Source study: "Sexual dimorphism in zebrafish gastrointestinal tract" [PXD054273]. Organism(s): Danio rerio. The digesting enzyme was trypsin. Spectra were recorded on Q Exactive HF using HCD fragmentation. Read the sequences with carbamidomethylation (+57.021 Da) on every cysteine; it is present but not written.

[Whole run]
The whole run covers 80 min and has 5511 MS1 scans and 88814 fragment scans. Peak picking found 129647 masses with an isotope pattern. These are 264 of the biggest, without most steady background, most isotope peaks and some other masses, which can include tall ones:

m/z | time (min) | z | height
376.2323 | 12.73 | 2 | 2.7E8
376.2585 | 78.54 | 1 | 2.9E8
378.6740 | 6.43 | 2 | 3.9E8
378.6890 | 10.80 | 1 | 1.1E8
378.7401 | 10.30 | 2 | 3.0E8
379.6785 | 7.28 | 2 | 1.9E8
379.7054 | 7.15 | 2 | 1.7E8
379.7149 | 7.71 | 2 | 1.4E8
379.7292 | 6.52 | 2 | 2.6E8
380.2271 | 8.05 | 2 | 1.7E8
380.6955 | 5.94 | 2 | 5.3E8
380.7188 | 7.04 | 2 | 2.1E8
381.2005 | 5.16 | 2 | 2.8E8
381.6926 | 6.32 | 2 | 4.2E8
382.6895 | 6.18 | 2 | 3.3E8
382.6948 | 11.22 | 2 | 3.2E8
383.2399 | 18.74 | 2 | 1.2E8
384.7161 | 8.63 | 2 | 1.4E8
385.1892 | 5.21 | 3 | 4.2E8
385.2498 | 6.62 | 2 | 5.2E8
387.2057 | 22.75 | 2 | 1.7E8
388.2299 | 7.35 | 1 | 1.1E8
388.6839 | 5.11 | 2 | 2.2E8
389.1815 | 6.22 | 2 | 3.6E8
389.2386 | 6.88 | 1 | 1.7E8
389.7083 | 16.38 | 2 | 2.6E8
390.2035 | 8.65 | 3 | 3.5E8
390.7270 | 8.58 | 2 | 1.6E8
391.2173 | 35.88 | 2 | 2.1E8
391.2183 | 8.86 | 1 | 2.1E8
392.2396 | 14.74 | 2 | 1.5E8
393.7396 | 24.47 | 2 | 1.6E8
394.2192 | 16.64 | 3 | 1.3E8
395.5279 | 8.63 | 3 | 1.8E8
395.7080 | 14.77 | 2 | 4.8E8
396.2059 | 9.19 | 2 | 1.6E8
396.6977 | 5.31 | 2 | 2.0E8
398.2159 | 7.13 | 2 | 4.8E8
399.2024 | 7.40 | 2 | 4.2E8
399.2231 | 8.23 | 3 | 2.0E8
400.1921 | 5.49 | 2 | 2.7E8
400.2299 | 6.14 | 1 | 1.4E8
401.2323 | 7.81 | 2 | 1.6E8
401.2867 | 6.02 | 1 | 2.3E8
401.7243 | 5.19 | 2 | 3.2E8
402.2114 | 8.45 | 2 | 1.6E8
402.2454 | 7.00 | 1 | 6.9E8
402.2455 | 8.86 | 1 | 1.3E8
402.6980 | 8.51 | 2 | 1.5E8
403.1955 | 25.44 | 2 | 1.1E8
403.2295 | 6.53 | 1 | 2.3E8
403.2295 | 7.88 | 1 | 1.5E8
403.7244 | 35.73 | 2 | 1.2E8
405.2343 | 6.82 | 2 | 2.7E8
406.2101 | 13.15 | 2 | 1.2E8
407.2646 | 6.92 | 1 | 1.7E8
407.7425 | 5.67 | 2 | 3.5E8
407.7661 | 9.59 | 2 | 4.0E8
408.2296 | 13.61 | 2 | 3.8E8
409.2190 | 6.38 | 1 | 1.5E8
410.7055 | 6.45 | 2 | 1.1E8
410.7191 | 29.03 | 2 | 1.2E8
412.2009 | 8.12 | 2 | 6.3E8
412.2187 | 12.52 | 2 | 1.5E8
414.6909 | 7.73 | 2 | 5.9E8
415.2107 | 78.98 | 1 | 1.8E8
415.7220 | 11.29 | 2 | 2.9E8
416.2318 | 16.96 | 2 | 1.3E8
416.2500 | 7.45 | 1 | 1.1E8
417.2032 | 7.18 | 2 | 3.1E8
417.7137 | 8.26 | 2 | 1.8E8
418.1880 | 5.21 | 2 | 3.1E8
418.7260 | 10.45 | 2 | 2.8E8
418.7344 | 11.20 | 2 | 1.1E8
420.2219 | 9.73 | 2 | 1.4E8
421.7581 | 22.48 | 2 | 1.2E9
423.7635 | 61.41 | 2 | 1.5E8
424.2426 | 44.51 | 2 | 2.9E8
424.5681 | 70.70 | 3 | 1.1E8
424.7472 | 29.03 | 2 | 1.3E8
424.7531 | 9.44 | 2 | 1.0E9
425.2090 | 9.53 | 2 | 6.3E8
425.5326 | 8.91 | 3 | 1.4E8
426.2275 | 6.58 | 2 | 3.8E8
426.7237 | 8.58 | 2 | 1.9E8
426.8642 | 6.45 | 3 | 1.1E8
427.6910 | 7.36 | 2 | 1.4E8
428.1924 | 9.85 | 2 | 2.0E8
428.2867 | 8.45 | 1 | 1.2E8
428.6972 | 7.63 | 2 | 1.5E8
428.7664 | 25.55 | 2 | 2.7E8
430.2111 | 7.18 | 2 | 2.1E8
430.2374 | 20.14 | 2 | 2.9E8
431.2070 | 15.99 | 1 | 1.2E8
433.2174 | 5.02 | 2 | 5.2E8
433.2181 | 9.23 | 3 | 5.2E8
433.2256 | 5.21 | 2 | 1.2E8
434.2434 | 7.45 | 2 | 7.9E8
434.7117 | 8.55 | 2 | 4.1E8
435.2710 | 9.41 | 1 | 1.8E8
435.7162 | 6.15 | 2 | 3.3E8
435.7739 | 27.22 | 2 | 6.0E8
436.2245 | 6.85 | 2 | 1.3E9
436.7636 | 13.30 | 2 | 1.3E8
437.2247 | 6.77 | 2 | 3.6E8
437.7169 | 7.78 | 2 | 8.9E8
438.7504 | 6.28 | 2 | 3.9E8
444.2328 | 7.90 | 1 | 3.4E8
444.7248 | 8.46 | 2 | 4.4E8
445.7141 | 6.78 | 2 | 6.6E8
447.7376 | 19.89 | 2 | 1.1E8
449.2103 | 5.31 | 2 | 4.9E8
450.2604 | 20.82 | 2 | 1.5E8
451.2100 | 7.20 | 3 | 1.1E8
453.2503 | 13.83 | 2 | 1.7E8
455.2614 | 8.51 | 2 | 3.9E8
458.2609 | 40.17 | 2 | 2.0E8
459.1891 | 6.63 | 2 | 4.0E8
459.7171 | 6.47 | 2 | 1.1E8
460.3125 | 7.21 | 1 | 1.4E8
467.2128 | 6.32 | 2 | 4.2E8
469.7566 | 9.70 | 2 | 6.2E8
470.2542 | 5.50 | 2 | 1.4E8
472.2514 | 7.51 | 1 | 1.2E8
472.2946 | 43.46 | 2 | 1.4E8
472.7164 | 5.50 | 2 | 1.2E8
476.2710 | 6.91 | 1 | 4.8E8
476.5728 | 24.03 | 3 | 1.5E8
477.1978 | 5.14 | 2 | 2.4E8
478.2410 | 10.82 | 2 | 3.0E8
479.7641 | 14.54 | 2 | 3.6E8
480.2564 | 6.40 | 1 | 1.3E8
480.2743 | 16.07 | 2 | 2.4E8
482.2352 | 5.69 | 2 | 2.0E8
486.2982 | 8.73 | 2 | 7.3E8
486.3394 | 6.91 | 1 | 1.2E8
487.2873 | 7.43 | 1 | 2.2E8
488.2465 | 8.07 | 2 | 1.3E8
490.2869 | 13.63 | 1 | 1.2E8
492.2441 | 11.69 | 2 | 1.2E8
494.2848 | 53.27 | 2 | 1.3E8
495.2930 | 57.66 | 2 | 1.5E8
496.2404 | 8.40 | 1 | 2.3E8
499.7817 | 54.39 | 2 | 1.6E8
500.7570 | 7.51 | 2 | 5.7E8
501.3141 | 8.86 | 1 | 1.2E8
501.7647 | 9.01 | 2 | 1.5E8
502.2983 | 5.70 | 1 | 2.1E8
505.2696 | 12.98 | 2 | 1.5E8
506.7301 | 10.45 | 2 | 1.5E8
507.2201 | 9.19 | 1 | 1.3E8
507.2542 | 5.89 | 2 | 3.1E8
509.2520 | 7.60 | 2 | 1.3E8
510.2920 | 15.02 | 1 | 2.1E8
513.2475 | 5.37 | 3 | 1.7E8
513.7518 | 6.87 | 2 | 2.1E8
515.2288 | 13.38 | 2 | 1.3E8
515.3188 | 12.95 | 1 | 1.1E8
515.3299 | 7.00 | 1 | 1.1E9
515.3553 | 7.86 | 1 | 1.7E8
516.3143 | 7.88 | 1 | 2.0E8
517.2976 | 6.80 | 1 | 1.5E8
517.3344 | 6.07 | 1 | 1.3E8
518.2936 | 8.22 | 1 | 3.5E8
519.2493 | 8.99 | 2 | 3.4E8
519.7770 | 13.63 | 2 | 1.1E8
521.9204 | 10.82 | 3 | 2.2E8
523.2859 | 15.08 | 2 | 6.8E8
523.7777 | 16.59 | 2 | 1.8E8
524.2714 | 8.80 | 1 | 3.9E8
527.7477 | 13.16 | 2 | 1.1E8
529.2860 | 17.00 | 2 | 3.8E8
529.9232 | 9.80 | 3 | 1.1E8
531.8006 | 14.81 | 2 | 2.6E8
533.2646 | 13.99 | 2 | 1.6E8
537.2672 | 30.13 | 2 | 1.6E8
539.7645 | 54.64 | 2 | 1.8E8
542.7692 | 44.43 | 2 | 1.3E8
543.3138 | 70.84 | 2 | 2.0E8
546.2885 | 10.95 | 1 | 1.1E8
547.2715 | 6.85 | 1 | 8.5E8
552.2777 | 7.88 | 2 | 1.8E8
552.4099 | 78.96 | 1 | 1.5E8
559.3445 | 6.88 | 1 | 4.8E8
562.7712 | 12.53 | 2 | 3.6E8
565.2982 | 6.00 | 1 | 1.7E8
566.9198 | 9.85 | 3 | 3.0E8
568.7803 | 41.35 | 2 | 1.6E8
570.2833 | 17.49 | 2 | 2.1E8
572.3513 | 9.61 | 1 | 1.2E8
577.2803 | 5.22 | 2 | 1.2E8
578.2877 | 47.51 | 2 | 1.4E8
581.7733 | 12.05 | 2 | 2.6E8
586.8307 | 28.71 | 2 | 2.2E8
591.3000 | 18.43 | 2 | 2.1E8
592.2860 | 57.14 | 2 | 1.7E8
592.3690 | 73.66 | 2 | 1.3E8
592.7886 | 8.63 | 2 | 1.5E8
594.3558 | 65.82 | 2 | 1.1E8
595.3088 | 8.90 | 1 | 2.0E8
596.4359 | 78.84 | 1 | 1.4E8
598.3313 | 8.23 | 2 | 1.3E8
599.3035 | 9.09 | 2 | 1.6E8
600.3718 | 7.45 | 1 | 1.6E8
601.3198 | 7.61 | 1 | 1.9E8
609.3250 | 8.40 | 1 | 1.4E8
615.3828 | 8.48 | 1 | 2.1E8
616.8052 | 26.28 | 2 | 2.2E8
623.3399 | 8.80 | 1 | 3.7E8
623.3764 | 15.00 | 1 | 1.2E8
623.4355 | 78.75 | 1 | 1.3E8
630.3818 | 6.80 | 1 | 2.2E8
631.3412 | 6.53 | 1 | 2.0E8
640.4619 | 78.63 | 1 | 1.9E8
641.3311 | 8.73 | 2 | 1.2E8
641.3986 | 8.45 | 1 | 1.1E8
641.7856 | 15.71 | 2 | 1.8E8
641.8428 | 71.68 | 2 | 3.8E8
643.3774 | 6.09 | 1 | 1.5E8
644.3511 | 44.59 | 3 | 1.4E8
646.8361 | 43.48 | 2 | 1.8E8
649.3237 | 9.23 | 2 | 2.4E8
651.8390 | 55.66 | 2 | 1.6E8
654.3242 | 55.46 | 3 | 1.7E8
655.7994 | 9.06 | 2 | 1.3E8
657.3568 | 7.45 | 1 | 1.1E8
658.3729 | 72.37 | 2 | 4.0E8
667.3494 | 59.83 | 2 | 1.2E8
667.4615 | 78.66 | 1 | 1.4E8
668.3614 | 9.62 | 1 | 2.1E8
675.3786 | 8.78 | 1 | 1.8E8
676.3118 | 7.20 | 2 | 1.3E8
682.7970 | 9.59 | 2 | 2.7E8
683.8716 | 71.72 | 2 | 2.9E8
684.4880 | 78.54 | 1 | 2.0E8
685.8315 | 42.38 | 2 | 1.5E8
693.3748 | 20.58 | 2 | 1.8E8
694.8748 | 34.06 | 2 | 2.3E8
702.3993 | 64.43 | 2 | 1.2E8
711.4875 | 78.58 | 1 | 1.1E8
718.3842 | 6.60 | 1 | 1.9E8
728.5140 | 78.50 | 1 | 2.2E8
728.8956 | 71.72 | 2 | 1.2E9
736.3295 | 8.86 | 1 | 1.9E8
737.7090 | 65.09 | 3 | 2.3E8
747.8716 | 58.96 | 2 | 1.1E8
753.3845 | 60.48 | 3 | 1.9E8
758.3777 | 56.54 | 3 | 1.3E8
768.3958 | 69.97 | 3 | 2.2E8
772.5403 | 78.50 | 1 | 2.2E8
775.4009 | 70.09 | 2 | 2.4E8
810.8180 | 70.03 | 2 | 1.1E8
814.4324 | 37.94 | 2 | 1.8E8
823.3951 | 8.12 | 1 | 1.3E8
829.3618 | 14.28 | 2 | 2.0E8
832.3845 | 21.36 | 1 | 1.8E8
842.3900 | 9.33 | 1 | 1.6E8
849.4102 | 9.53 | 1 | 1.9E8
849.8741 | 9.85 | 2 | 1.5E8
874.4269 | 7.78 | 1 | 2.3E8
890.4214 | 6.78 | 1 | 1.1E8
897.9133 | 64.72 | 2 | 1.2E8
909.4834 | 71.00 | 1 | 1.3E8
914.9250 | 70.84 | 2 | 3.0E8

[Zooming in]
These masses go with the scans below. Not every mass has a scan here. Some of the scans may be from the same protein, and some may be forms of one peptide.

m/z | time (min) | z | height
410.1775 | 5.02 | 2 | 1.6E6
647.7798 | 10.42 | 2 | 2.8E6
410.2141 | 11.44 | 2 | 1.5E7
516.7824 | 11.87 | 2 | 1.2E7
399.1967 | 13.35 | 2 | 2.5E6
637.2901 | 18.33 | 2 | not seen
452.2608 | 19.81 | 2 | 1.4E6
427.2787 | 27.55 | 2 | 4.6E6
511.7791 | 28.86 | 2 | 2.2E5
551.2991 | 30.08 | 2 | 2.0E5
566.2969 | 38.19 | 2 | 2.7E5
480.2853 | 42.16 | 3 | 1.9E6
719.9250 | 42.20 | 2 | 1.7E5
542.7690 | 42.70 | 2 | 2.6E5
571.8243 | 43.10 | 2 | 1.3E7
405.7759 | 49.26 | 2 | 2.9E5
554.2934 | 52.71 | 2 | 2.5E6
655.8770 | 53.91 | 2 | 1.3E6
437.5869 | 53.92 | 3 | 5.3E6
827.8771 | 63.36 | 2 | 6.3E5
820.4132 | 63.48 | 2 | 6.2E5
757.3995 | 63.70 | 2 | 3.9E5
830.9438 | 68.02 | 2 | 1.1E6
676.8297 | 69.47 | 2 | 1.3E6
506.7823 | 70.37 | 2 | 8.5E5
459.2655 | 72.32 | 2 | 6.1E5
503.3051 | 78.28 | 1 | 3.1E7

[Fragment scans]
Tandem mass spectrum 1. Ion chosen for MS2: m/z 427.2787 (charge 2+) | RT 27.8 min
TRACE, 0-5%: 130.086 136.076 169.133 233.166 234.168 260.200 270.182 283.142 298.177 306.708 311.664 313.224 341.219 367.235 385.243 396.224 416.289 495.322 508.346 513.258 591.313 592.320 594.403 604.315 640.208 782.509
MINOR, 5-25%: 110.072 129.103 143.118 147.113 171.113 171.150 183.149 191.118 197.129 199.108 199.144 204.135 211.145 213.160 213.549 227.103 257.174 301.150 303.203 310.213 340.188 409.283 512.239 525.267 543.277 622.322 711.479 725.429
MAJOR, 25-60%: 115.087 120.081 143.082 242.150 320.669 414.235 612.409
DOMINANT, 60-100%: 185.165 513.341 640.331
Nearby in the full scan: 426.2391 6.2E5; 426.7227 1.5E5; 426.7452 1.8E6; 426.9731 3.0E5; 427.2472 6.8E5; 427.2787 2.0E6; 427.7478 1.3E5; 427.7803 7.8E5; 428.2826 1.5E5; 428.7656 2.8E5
Best match: AAVVPLVGK (prob. 0.99)
Fragment ions:
y5: 513.341
b3: 242.150
y6: 612.409
a2: 115.087
b2: 143.082
y3: 303.203
y7: 711.479
internal VPL: 310.213
y5(2+): 257.174
y2: 204.135
y1-18: 129.103
internal VVPL: 409.283
y1: 147.113
y1-17: 130.086
y4: 416.289
internal AVVP: 367.235
y8: 782.509
a4: 313.224
b4: 341.219
y6(2+): 306.708
internal AVV: 270.182

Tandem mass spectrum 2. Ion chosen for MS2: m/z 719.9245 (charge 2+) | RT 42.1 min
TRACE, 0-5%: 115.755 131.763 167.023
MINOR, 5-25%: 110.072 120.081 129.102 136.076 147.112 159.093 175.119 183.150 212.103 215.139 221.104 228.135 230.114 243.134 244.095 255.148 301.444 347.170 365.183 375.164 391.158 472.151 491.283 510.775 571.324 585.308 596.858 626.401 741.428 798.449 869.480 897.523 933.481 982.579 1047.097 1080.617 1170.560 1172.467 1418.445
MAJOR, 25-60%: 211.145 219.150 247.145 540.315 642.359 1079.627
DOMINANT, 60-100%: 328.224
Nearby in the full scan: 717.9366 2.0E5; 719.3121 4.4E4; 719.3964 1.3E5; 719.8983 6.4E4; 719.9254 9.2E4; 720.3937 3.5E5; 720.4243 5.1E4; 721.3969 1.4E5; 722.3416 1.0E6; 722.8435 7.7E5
Best match: FVLPLQDHTIKK (prob. 0.99)
Fragment ions:
y9: 1079.627
b2: 247.145
y9(2+): 540.315
a2: 219.150
y1-18: 129.102
y10(2+): 596.858
F immonium: 120.081
y6: 741.428
y1: 147.112
y5: 626.401
y7: 869.480
y8: 982.579
H immonium: 110.072
b8-17: 933.481

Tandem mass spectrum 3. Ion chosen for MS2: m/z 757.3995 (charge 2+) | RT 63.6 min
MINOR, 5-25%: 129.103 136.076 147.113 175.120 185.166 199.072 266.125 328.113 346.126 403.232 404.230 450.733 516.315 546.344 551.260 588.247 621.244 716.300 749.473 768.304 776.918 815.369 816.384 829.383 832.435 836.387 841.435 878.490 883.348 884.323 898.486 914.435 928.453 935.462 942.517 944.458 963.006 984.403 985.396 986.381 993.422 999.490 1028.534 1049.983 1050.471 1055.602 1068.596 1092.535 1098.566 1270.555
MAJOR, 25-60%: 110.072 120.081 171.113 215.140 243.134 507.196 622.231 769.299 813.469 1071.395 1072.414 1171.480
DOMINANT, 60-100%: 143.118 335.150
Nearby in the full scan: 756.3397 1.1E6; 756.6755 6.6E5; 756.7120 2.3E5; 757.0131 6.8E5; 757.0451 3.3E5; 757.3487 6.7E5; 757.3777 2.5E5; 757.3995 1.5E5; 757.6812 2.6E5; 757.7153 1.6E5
Best match: ESELLEPLM[+15.9949]PAIR (prob. 0.90)
Fragment ions:
y7: 813.469
y8: 942.517
y7-64: 749.473
y1: 175.120
b3: 346.126
y9: 1055.602
b3-18: 328.113
b2-18: 199.072

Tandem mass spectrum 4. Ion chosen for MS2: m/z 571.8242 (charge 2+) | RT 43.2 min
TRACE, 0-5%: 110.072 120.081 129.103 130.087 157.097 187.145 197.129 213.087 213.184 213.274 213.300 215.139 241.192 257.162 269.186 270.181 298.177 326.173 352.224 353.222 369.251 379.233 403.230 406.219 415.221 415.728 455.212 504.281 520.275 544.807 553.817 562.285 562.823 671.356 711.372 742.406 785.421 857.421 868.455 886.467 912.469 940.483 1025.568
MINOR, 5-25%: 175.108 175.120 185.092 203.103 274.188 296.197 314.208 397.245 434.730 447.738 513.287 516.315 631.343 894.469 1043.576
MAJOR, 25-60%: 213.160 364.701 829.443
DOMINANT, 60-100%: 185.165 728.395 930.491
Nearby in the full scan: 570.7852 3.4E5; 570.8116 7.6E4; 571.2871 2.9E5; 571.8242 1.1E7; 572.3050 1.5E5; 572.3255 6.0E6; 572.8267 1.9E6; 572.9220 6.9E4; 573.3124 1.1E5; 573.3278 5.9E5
Best match: VLTTPDLEVR (prob. 0.99)
Fragment ions:
y8: 930.491
y6: 728.395
a2: 185.165
b2: 213.160
y6(2+): 364.701
y7: 829.443
y4: 516.315
y2: 274.188
internal PD-28: 185.092
b4-18: 397.245
b3-18: 296.197
b3: 314.208
y9: 1043.576
y5: 631.343
internal TT: 203.103
y9-18(2+): 513.287
internal TT-28: 175.108
y1: 175.120
y7-18(2+): 406.219
p-18(2+): 562.823
internal LT: 215.139
y7(2+): 415.221
internal PDL: 326.173
internal LT-18: 197.129
y6-17: 711.372
y3: 403.230
internal PD: 213.087
internal PDLE: 455.212
y9-18: 1025.568
internal LT-28: 187.145
y2-17: 257.162

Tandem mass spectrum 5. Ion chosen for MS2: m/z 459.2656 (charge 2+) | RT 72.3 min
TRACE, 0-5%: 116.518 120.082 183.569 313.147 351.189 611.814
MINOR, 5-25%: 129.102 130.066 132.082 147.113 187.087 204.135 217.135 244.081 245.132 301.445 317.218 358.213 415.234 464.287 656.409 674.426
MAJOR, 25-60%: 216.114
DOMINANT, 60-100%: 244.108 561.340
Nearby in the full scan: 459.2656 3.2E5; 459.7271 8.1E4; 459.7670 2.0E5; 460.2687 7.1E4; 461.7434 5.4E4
Best match: GWIPFLGK (prob. 0.99)
Fragment ions:
b2: 244.108
y5: 561.340
a2: 216.114
y6: 674.426
y3: 317.218
y2: 204.135
internal IPF: 358.213
y4: 464.287
y1: 147.113
y1-18: 129.102
internal PFLG: 415.234
F immonium: 120.082

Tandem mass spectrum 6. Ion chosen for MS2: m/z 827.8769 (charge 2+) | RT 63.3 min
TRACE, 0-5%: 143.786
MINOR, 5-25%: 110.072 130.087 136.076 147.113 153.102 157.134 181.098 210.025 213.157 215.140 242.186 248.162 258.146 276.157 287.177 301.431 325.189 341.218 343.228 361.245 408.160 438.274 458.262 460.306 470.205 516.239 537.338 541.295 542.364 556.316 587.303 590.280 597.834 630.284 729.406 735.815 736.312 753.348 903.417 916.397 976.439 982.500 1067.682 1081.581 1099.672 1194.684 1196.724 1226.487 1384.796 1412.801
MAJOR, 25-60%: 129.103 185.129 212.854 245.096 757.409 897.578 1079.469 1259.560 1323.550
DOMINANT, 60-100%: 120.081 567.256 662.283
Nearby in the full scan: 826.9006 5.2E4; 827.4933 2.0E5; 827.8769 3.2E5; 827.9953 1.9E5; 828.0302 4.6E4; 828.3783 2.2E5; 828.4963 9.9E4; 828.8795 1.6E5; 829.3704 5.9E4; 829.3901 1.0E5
Best match: ALFPM[+15.9949]YYYNAEEK (prob. 0.98)
Fragment ions:
y10(2+): 662.283
F immonium: 120.081
y1-18: 129.103
b2: 185.129
y8: 1079.469
y10-64: 1259.560
y10: 1323.550
y10-64(2+): 630.284
y7: 916.397
y6: 753.348
y1: 147.113
a2: 157.134
internal PM[+15.9949]Y: 408.160
y2-18: 258.146
y9: 1226.487
y2: 276.157
y6-17: 736.312
y1-17: 130.087
y5: 590.280
y11(2+): 735.815
Y immonium: 136.076

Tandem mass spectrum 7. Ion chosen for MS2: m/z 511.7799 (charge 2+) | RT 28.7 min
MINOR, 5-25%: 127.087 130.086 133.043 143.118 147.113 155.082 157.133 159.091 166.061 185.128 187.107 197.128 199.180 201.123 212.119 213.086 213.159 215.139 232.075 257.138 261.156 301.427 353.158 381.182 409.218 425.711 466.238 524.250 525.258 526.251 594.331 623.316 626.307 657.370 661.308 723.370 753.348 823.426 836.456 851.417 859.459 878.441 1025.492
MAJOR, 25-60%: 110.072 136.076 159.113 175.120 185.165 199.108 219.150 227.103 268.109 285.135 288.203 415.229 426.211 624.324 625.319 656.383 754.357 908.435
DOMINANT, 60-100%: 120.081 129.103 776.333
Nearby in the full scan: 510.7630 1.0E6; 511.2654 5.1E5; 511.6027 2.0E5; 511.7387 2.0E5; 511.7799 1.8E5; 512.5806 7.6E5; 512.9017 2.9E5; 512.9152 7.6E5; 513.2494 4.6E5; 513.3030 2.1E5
Best match: SVIEAVYNK (prob. 0.80)
Fragment ions:
y1-18: 129.103
a2: 159.113
Y immonium: 136.076
y1: 147.113
y2: 261.156
y6: 723.370
b2: 187.107
y5: 594.331
y1-17: 130.086
y7: 836.456

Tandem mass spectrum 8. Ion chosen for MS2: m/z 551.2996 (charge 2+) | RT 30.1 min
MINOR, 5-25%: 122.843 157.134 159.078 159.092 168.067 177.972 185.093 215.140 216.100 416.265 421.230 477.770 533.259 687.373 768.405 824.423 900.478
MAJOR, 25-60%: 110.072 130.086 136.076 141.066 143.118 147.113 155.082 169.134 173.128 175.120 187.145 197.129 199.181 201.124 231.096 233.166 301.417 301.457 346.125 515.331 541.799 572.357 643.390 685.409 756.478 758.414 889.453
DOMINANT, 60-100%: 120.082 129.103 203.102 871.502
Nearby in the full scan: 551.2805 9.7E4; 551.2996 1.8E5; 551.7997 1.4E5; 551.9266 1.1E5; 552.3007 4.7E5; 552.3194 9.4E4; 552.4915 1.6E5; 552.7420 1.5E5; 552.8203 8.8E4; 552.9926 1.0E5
Best match: TEDLQVQIR (prob. 0.99)
Fragment ions:
y7: 871.502
a2: 203.102
y1: 175.120
b3: 346.125
y5: 643.390
y4: 515.331
b2: 231.096
y6: 756.478
y3: 416.265

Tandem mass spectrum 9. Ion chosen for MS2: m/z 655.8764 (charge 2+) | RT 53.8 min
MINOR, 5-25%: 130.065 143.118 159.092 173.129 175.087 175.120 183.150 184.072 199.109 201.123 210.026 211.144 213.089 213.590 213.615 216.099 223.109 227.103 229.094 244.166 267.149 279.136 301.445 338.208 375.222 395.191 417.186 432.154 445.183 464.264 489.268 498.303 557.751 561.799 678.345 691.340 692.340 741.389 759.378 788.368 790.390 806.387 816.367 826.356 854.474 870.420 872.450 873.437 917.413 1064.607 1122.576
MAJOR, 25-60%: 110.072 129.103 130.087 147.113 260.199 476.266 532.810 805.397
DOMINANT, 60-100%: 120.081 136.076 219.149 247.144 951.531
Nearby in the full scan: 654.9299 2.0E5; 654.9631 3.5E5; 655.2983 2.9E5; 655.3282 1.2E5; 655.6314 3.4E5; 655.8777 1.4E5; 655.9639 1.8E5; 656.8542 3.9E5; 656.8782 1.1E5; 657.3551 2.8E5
Against scan 2, this peptide measures about 128.10 Da lighter. The peaks in common include scan 2's b2 and y1. Shifted by that mass, divided by the ion's charge: scan 2's y5 to 498.303 (y4 here), y7 to 741.389 (y6 here), y8 to 854.474 (y7 here), y9 to 951.531 (y8 here), y9(2+) to 476.266 (y8(2+) here).
Best match: FVLPLQDHTIK (prob. 0.99)
Fragment ions:
y8: 951.531
b2: 247.144
F immonium: 120.081
a2: 219.149
y1-18: 129.103
y8(2+): 476.266
y1: 147.113
H immonium: 110.072
y2: 260.199
y1-17: 130.087
y9(2+): 532.810
y9: 1064.607
internal PLQDHT: 692.340
internal LP: 211.144
y4: 498.303
internal LP-28: 183.150
y6: 741.389
y7: 854.474

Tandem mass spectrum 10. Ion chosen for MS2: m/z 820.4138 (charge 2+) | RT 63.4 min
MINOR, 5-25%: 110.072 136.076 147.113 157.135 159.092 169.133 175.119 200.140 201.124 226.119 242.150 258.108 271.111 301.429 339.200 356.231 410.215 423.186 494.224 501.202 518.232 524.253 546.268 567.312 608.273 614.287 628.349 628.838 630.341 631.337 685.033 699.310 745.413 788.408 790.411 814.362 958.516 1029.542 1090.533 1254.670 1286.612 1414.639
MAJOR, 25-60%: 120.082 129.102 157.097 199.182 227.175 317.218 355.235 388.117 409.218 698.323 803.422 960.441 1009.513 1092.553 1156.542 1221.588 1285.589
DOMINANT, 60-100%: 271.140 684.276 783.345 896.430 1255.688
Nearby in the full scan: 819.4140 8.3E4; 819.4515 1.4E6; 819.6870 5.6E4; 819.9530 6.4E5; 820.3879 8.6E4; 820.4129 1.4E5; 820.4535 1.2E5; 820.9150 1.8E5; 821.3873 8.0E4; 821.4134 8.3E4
Best match: LLQEM[+15.9949]ILVCDAYR (prob. 0.99)
Fragment ions:
y7: 896.430
y6: 783.345
y5: 684.276
y8: 1009.513
a2: 199.182
y3: 409.218
y10: 1285.589
y10-64: 1221.588
y9: 1156.542
b2: 227.175
y11-18(2+): 698.323
b3: 355.235
y9-64: 1092.553
y1: 175.119
Y immonium: 136.076
b5-64: 567.312
p-64(2+): 788.408
b5-17: 614.287

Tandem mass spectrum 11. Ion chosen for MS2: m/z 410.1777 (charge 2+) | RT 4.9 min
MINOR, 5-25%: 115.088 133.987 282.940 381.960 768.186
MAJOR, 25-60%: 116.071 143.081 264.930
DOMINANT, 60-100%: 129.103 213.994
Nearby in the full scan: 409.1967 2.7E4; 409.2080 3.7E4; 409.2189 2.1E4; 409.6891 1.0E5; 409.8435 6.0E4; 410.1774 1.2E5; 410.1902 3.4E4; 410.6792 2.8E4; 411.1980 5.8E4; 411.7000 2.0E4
Best match: no reliable match

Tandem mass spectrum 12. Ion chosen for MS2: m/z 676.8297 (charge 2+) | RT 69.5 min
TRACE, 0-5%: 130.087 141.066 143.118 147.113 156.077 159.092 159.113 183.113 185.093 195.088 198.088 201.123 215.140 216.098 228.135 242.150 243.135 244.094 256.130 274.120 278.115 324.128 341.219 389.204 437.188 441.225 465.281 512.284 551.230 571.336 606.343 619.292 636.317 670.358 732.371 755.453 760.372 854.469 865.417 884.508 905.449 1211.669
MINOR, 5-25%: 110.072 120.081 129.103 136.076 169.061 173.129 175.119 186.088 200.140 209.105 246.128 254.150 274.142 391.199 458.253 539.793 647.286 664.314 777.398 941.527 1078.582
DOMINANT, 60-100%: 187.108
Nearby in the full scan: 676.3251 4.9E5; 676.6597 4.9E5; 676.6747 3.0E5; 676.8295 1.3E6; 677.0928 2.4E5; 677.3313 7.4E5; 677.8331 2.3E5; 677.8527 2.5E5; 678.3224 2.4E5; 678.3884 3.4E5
Best match: CIYNLLQSSSPA (prob. 0.99)
Fragment ions:
y2: 187.108
b5: 664.314
a2: 246.128
b6: 777.398
b5-17: 647.286
Y immonium: 136.076
y3: 274.142
internal NL-28: 200.140
internal IYN: 391.199
b4: 551.230
b2: 274.120
internal SP: 185.093
b6-17: 760.372
internal NL: 228.135
b3: 437.188
y3-18: 256.130
a5: 636.317
internal QS: 216.098
internal QS-18: 198.088
internal LQ: 242.150
b7: 905.449
internal NLL: 341.219
internal YN: 278.115

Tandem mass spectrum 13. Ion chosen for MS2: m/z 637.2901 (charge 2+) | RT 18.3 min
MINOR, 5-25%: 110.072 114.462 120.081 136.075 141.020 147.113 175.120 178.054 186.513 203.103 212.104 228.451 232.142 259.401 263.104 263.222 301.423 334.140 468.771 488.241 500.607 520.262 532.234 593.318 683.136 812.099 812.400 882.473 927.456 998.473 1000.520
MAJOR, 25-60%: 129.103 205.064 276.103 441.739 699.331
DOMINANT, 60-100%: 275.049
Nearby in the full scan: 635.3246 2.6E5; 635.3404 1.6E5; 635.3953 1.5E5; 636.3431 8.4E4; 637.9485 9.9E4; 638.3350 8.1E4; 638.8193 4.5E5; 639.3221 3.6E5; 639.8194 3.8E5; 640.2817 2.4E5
Best match: M[+15.9949]GAADLPNPDEK (prob. 0.99)
Fragment ions:
y1-18: 129.103
y6: 699.331
b2: 205.064
b3: 276.103
y1: 147.113
y9: 998.473
y8: 927.456
y7: 812.400
b3-64: 212.104
y4: 488.241

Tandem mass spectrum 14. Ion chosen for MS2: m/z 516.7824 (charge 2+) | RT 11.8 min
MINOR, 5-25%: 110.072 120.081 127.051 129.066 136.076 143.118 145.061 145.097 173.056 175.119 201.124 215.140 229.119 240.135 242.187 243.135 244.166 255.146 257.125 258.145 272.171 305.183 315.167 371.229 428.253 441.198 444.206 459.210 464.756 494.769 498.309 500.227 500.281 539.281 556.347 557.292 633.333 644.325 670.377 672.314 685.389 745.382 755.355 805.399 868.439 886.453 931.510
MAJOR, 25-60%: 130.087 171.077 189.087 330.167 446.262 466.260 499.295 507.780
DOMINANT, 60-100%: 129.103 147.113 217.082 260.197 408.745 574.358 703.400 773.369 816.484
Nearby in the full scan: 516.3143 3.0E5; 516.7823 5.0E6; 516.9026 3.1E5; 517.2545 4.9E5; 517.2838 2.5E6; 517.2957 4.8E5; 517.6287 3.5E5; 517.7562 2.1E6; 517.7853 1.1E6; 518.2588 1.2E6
Best match: TDLEKGEIK (prob. 0.99)
Fragment ions:
y1: 147.113
y2: 260.197
b2: 217.082
y1-18: 129.103
y7: 816.484
y6: 703.400
y7(2+): 408.745
y5: 574.358
b7: 773.369
y8(2+): 466.260
y1-17: 130.087
y4: 446.262
a2: 189.087
b3: 330.167
p-18(2+): 507.780
y8: 931.510
internal EK-18: 240.135
b4: 459.210
y6-18: 685.389
y4-18: 428.253
internal DL-28: 201.124
b8: 886.453
internal LE: 243.135
b7-18: 755.355
b6: 644.325
internal EK: 258.145
internal LE-28: 215.140
internal EKG: 315.167
y2-18: 242.187
y5-18: 556.347
internal DL: 229.119
b8-18: 868.439
y3-18: 371.229
b4-18: 441.198

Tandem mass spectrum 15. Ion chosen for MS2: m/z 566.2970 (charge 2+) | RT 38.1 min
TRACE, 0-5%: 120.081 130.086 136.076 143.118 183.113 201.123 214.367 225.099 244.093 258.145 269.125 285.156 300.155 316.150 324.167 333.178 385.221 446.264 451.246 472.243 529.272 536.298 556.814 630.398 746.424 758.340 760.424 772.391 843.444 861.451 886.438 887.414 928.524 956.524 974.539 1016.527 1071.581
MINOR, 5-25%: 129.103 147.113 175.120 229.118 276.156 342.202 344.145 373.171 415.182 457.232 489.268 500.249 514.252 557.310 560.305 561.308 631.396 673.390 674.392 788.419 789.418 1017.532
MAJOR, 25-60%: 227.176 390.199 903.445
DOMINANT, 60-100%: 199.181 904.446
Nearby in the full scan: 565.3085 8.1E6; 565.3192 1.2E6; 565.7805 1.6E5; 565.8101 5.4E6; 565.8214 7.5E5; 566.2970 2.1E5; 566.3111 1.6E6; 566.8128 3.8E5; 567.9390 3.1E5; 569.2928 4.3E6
Best match: EEITNVLGEK (prob. 0.90)
Fragment ions:
y1-18: 129.103
y1: 147.113
y2: 276.156
y7: 760.424
y2-18: 258.145
y1-17: 130.086
y3: 333.178
y4: 446.264
y3-17: 316.150
Probably co-isolated: LLDDIAVNEK (2+), giving b2 227.176, b3 342.202, y3 390.199, b4 457.232, y4 489.268, y5 560.305, y6 673.390, y7 788.419, y8 903.445, y9 1016.527

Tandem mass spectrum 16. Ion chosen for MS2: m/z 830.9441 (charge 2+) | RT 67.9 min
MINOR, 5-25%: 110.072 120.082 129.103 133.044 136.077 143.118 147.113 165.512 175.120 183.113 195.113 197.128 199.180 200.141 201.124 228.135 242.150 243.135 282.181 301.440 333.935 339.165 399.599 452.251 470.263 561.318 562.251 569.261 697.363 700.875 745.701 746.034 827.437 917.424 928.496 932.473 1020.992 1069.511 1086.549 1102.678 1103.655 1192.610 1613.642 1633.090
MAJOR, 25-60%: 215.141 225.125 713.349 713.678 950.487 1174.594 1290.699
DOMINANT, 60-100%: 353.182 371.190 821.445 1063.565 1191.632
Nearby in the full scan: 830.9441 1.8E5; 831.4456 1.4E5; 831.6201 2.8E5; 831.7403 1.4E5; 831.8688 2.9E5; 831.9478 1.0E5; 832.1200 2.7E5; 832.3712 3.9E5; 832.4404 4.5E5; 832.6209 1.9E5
Best match: ELQVQLEPYTAELK (prob. 0.99)
Fragment ions:
y7: 821.445
y10: 1191.632
b3-18: 353.182
b3: 371.190
y9: 1063.565
y11: 1290.699
y8: 950.487
y10-17: 1174.594
a2: 215.141
b2-18: 225.125
internal QV: 228.135
b4: 470.263
b2: 243.135
Y immonium: 136.077
internal LQ: 242.150
b4-18: 452.251
internal QV-28: 200.141
y1: 147.113
y8-18: 932.473
internal PYTAE: 562.251
y12-18(2+): 700.875
y1-18: 129.103

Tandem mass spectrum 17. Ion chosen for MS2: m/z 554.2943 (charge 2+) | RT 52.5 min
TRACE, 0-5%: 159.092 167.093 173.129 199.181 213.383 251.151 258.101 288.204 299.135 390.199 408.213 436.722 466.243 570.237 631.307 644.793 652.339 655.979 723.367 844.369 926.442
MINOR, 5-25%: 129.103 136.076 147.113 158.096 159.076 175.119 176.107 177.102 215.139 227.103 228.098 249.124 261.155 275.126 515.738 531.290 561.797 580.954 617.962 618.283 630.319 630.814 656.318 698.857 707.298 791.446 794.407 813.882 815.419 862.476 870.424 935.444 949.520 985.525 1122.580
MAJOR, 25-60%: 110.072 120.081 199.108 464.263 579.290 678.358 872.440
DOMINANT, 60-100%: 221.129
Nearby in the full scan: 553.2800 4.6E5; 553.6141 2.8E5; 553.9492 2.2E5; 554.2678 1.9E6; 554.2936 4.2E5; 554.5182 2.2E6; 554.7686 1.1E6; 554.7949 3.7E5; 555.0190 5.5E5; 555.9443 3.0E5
Best match: TGSALFNELR (prob. 0.99)
Fragment ions:
y5: 678.358
F immonium: 120.081
y1: 175.119
y6: 791.446
y4: 531.290
y7: 862.476
b2: 159.076
b3-18: 228.098
y8: 949.520
b4-18: 299.135
y2: 288.204
Probably co-isolated: TFPELDDHHHLGHVDAAFR (4+), giving b2 249.124, y4 464.263, y5 579.290, y7 815.419, y8 872.440, y9 985.525, y10 1122.580

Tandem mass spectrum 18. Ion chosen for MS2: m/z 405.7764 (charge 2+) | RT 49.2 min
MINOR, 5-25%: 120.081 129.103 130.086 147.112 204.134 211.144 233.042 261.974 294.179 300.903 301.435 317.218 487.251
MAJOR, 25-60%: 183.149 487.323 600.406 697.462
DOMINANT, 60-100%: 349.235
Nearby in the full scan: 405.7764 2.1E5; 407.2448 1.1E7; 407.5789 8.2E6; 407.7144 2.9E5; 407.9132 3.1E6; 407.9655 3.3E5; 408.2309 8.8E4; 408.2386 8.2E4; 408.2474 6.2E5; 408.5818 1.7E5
Best match: IPIGLLGK (prob. 0.95)
Fragment ions:
y7(2+): 349.235
y5: 487.323
y7: 697.462
a2: 183.149
y6: 600.406
y1-18: 129.103
b2: 211.144
y2: 204.134
y1: 147.112
y1-17: 130.086
y3: 317.218

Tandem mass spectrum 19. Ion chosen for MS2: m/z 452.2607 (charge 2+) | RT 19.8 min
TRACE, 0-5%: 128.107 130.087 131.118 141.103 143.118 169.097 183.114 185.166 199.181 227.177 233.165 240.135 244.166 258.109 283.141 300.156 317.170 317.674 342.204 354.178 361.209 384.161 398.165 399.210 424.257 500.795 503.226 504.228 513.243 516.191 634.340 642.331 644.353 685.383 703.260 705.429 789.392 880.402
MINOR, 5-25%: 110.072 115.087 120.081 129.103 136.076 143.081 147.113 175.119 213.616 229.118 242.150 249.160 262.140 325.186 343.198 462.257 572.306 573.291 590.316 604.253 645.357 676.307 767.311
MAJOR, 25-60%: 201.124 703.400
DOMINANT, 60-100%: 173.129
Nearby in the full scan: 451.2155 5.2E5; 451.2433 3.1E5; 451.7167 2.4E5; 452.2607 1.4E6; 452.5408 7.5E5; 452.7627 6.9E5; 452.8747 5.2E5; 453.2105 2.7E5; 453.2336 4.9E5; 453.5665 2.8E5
Best match: SIIQTVDK (prob. 0.99)
Fragment ions:
a2: 173.129
y6: 703.400
b2: 201.124
y4: 462.257
y1-18: 129.103
y5: 590.316
y5-17: 573.291
y1: 147.113
internal IQ: 242.150
y2: 262.140
y3-18: 343.198
y5-18: 572.306
y1-17: 130.087
internal II-28: 199.181
y3: 361.209
y6-18: 685.383
b4-18: 424.257
internal II: 227.177
b2-18: 183.114

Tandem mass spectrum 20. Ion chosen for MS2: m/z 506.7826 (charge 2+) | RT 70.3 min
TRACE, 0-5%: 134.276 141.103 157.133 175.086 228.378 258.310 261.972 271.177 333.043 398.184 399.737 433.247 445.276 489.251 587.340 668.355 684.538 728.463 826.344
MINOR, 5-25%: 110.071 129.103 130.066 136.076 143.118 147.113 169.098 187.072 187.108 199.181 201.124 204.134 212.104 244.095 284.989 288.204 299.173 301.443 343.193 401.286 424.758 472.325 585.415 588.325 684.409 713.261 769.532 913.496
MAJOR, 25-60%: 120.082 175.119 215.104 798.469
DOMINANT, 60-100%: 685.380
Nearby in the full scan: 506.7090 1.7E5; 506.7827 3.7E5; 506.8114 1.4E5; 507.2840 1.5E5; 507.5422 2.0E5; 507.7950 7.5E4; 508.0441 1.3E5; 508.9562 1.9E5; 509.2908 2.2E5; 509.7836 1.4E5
Best match: VDLPNWLR (prob. 0.99)
Fragment ions:
y5: 685.380
y1: 175.119
b2: 215.104
y6: 798.469
y5(2+): 343.193
y7: 913.496
y4: 588.325
a2: 187.108
y2: 288.204
internal PN: 212.104
y5-17: 668.355
y6(2+): 399.737
internal PNW: 398.184
y2-17: 271.177
Probably co-isolated: NEALIALLR (2+), giving b2 244.095, y3 401.286, y4 472.325, y5 585.415, y7 769.532

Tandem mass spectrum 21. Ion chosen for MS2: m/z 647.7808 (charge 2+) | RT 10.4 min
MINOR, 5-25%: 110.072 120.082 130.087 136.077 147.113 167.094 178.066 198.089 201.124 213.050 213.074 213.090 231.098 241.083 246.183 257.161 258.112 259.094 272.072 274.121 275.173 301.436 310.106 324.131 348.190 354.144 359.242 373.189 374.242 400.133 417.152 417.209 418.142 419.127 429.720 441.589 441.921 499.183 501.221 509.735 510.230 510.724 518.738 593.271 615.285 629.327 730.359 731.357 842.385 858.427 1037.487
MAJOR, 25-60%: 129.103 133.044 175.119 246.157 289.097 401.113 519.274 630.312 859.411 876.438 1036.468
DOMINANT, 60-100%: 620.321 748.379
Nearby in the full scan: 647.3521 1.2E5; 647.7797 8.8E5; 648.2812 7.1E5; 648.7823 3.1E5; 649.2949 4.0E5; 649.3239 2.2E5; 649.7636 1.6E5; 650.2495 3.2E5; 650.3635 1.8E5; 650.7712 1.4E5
Best match: EECQQTCLAR (prob. 0.99)
Fragment ions:
y5: 620.321
y6: 748.379
C(cam) immonium: 133.044
y4: 519.274
y1: 175.119
y8: 1036.468
y2: 246.157
y7: 876.438
internal CQ: 289.097
b3-18: 401.113
y7-17: 859.411
a2: 231.098
y3: 359.242
y6-17: 731.357
b2-18: 241.083
internal CL: 274.121
y8-17(2+): 510.230
b2: 259.094
y7-18(2+): 429.720
internal ECQ: 418.142
y8(2+): 518.738
b3: 419.127
internal ECQ-18: 400.133
y7-18: 858.427
y8-18(2+): 509.735

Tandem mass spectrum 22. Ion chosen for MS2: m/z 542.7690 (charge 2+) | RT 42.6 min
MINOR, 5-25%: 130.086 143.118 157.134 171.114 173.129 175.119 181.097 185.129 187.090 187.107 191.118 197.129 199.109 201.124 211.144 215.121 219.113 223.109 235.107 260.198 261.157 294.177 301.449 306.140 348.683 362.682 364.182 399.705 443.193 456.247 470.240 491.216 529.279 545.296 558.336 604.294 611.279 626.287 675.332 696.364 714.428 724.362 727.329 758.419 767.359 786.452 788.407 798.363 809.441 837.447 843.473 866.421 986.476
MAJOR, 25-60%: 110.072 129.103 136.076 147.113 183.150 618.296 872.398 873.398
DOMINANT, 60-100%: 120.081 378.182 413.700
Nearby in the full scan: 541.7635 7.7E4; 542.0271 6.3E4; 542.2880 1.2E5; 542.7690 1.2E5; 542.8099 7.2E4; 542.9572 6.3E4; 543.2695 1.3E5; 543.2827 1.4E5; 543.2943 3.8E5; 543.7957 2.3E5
Best match: FAVYDIDNK (prob. 0.99)
Fragment ions:
F immonium: 120.081
y1-18: 129.103
Y immonium: 136.076
y1: 147.113
b2: 219.113
y5: 604.294
y2: 261.157
a2: 191.118
y1-17: 130.086
y6: 767.359
y7: 866.421

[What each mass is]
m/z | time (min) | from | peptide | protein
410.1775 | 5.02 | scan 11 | no label | -
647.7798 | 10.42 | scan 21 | EECQQTCLAR | tfpil
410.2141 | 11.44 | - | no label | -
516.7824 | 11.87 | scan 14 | TDLEKGEIK | copb1
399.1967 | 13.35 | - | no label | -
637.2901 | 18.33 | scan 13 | M[+15.9949]GAADLPNPDEK | tfpil
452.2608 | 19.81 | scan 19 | SIIQTVDK | thy1
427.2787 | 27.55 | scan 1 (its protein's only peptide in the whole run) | AAVVPLVGK | fam49ba (rests on one peptide)
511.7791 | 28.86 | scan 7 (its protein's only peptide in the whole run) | SVIEAVYNK (uncertain) | ppm1aa, if the peptide is right (rests on one peptide)
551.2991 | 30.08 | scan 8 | TEDLQVQIR | apoa4b.2
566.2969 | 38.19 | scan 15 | EEITNVLGEK | cyp7b1
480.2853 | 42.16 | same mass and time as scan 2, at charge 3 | FVLPLQDHTIKK | copb1
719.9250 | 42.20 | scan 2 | FVLPLQDHTIKK | copb1
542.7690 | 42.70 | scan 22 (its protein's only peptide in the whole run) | FAVYDIDNK | cpne3 (rests on one peptide)
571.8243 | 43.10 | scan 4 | VLTTPDLEVR | copb1
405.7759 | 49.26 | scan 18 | IPIGLLGK | cyp7b1
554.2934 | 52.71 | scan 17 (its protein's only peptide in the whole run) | TGSALFNELR | abcb7 (rests on one peptide)
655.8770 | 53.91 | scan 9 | FVLPLQDHTIK | copb1
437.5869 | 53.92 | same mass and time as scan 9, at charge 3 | FVLPLQDHTIK | copb1
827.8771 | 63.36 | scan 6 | ALFPM[+15.9949]YYYNAEEK | tfpil
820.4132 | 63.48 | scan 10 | LLQEM[+15.9949]ILVCDAYR | copb1
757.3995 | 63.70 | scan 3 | ESELLEPLM[+15.9949]PAIR | copb1
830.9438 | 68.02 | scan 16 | ELQVQLEPYTAELK | apoa4b.2
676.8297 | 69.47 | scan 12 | CIYNLLQSSSPA | copb1
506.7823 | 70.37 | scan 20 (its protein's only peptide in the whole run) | VDLPNWLR | pisd (rests on one peptide)
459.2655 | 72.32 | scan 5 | GWIPFLGK | cyp7b1
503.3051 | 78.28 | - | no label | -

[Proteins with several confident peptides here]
- Scans 2, 3, 4, 9, 10, 12 and 14: 7 peptides of Coatomer subunit beta (copb1, Q66HV4). These scans cover residues 28-36, 65-76, 94-106, 129-141, 248-259 and 328-337 of its 953 residues.
- Scans 5, 15 and 18: 3 peptides of Cytochrome P450 7B1 (cyp7b1, A0ACD6B5U4). These scans cover residues 36-43, 217-224 and 307-316 of its 504 residues.
- Scans 6, 13 and 21: 3 peptides of Uncharacterized protein LOC322379 precursor (tfpil, E7FAB1). These scans cover residues 104-116, 137-146 and 151-162 of its 211 residues.
- Scans 8 and 16: 2 peptides of Apolipoprotein A-IV b, tandem duplicate 2 isoform X1 (apoa4b.2, A0AC58HH79). These scans cover residues 232-245 and 263-271 of its 314 residues.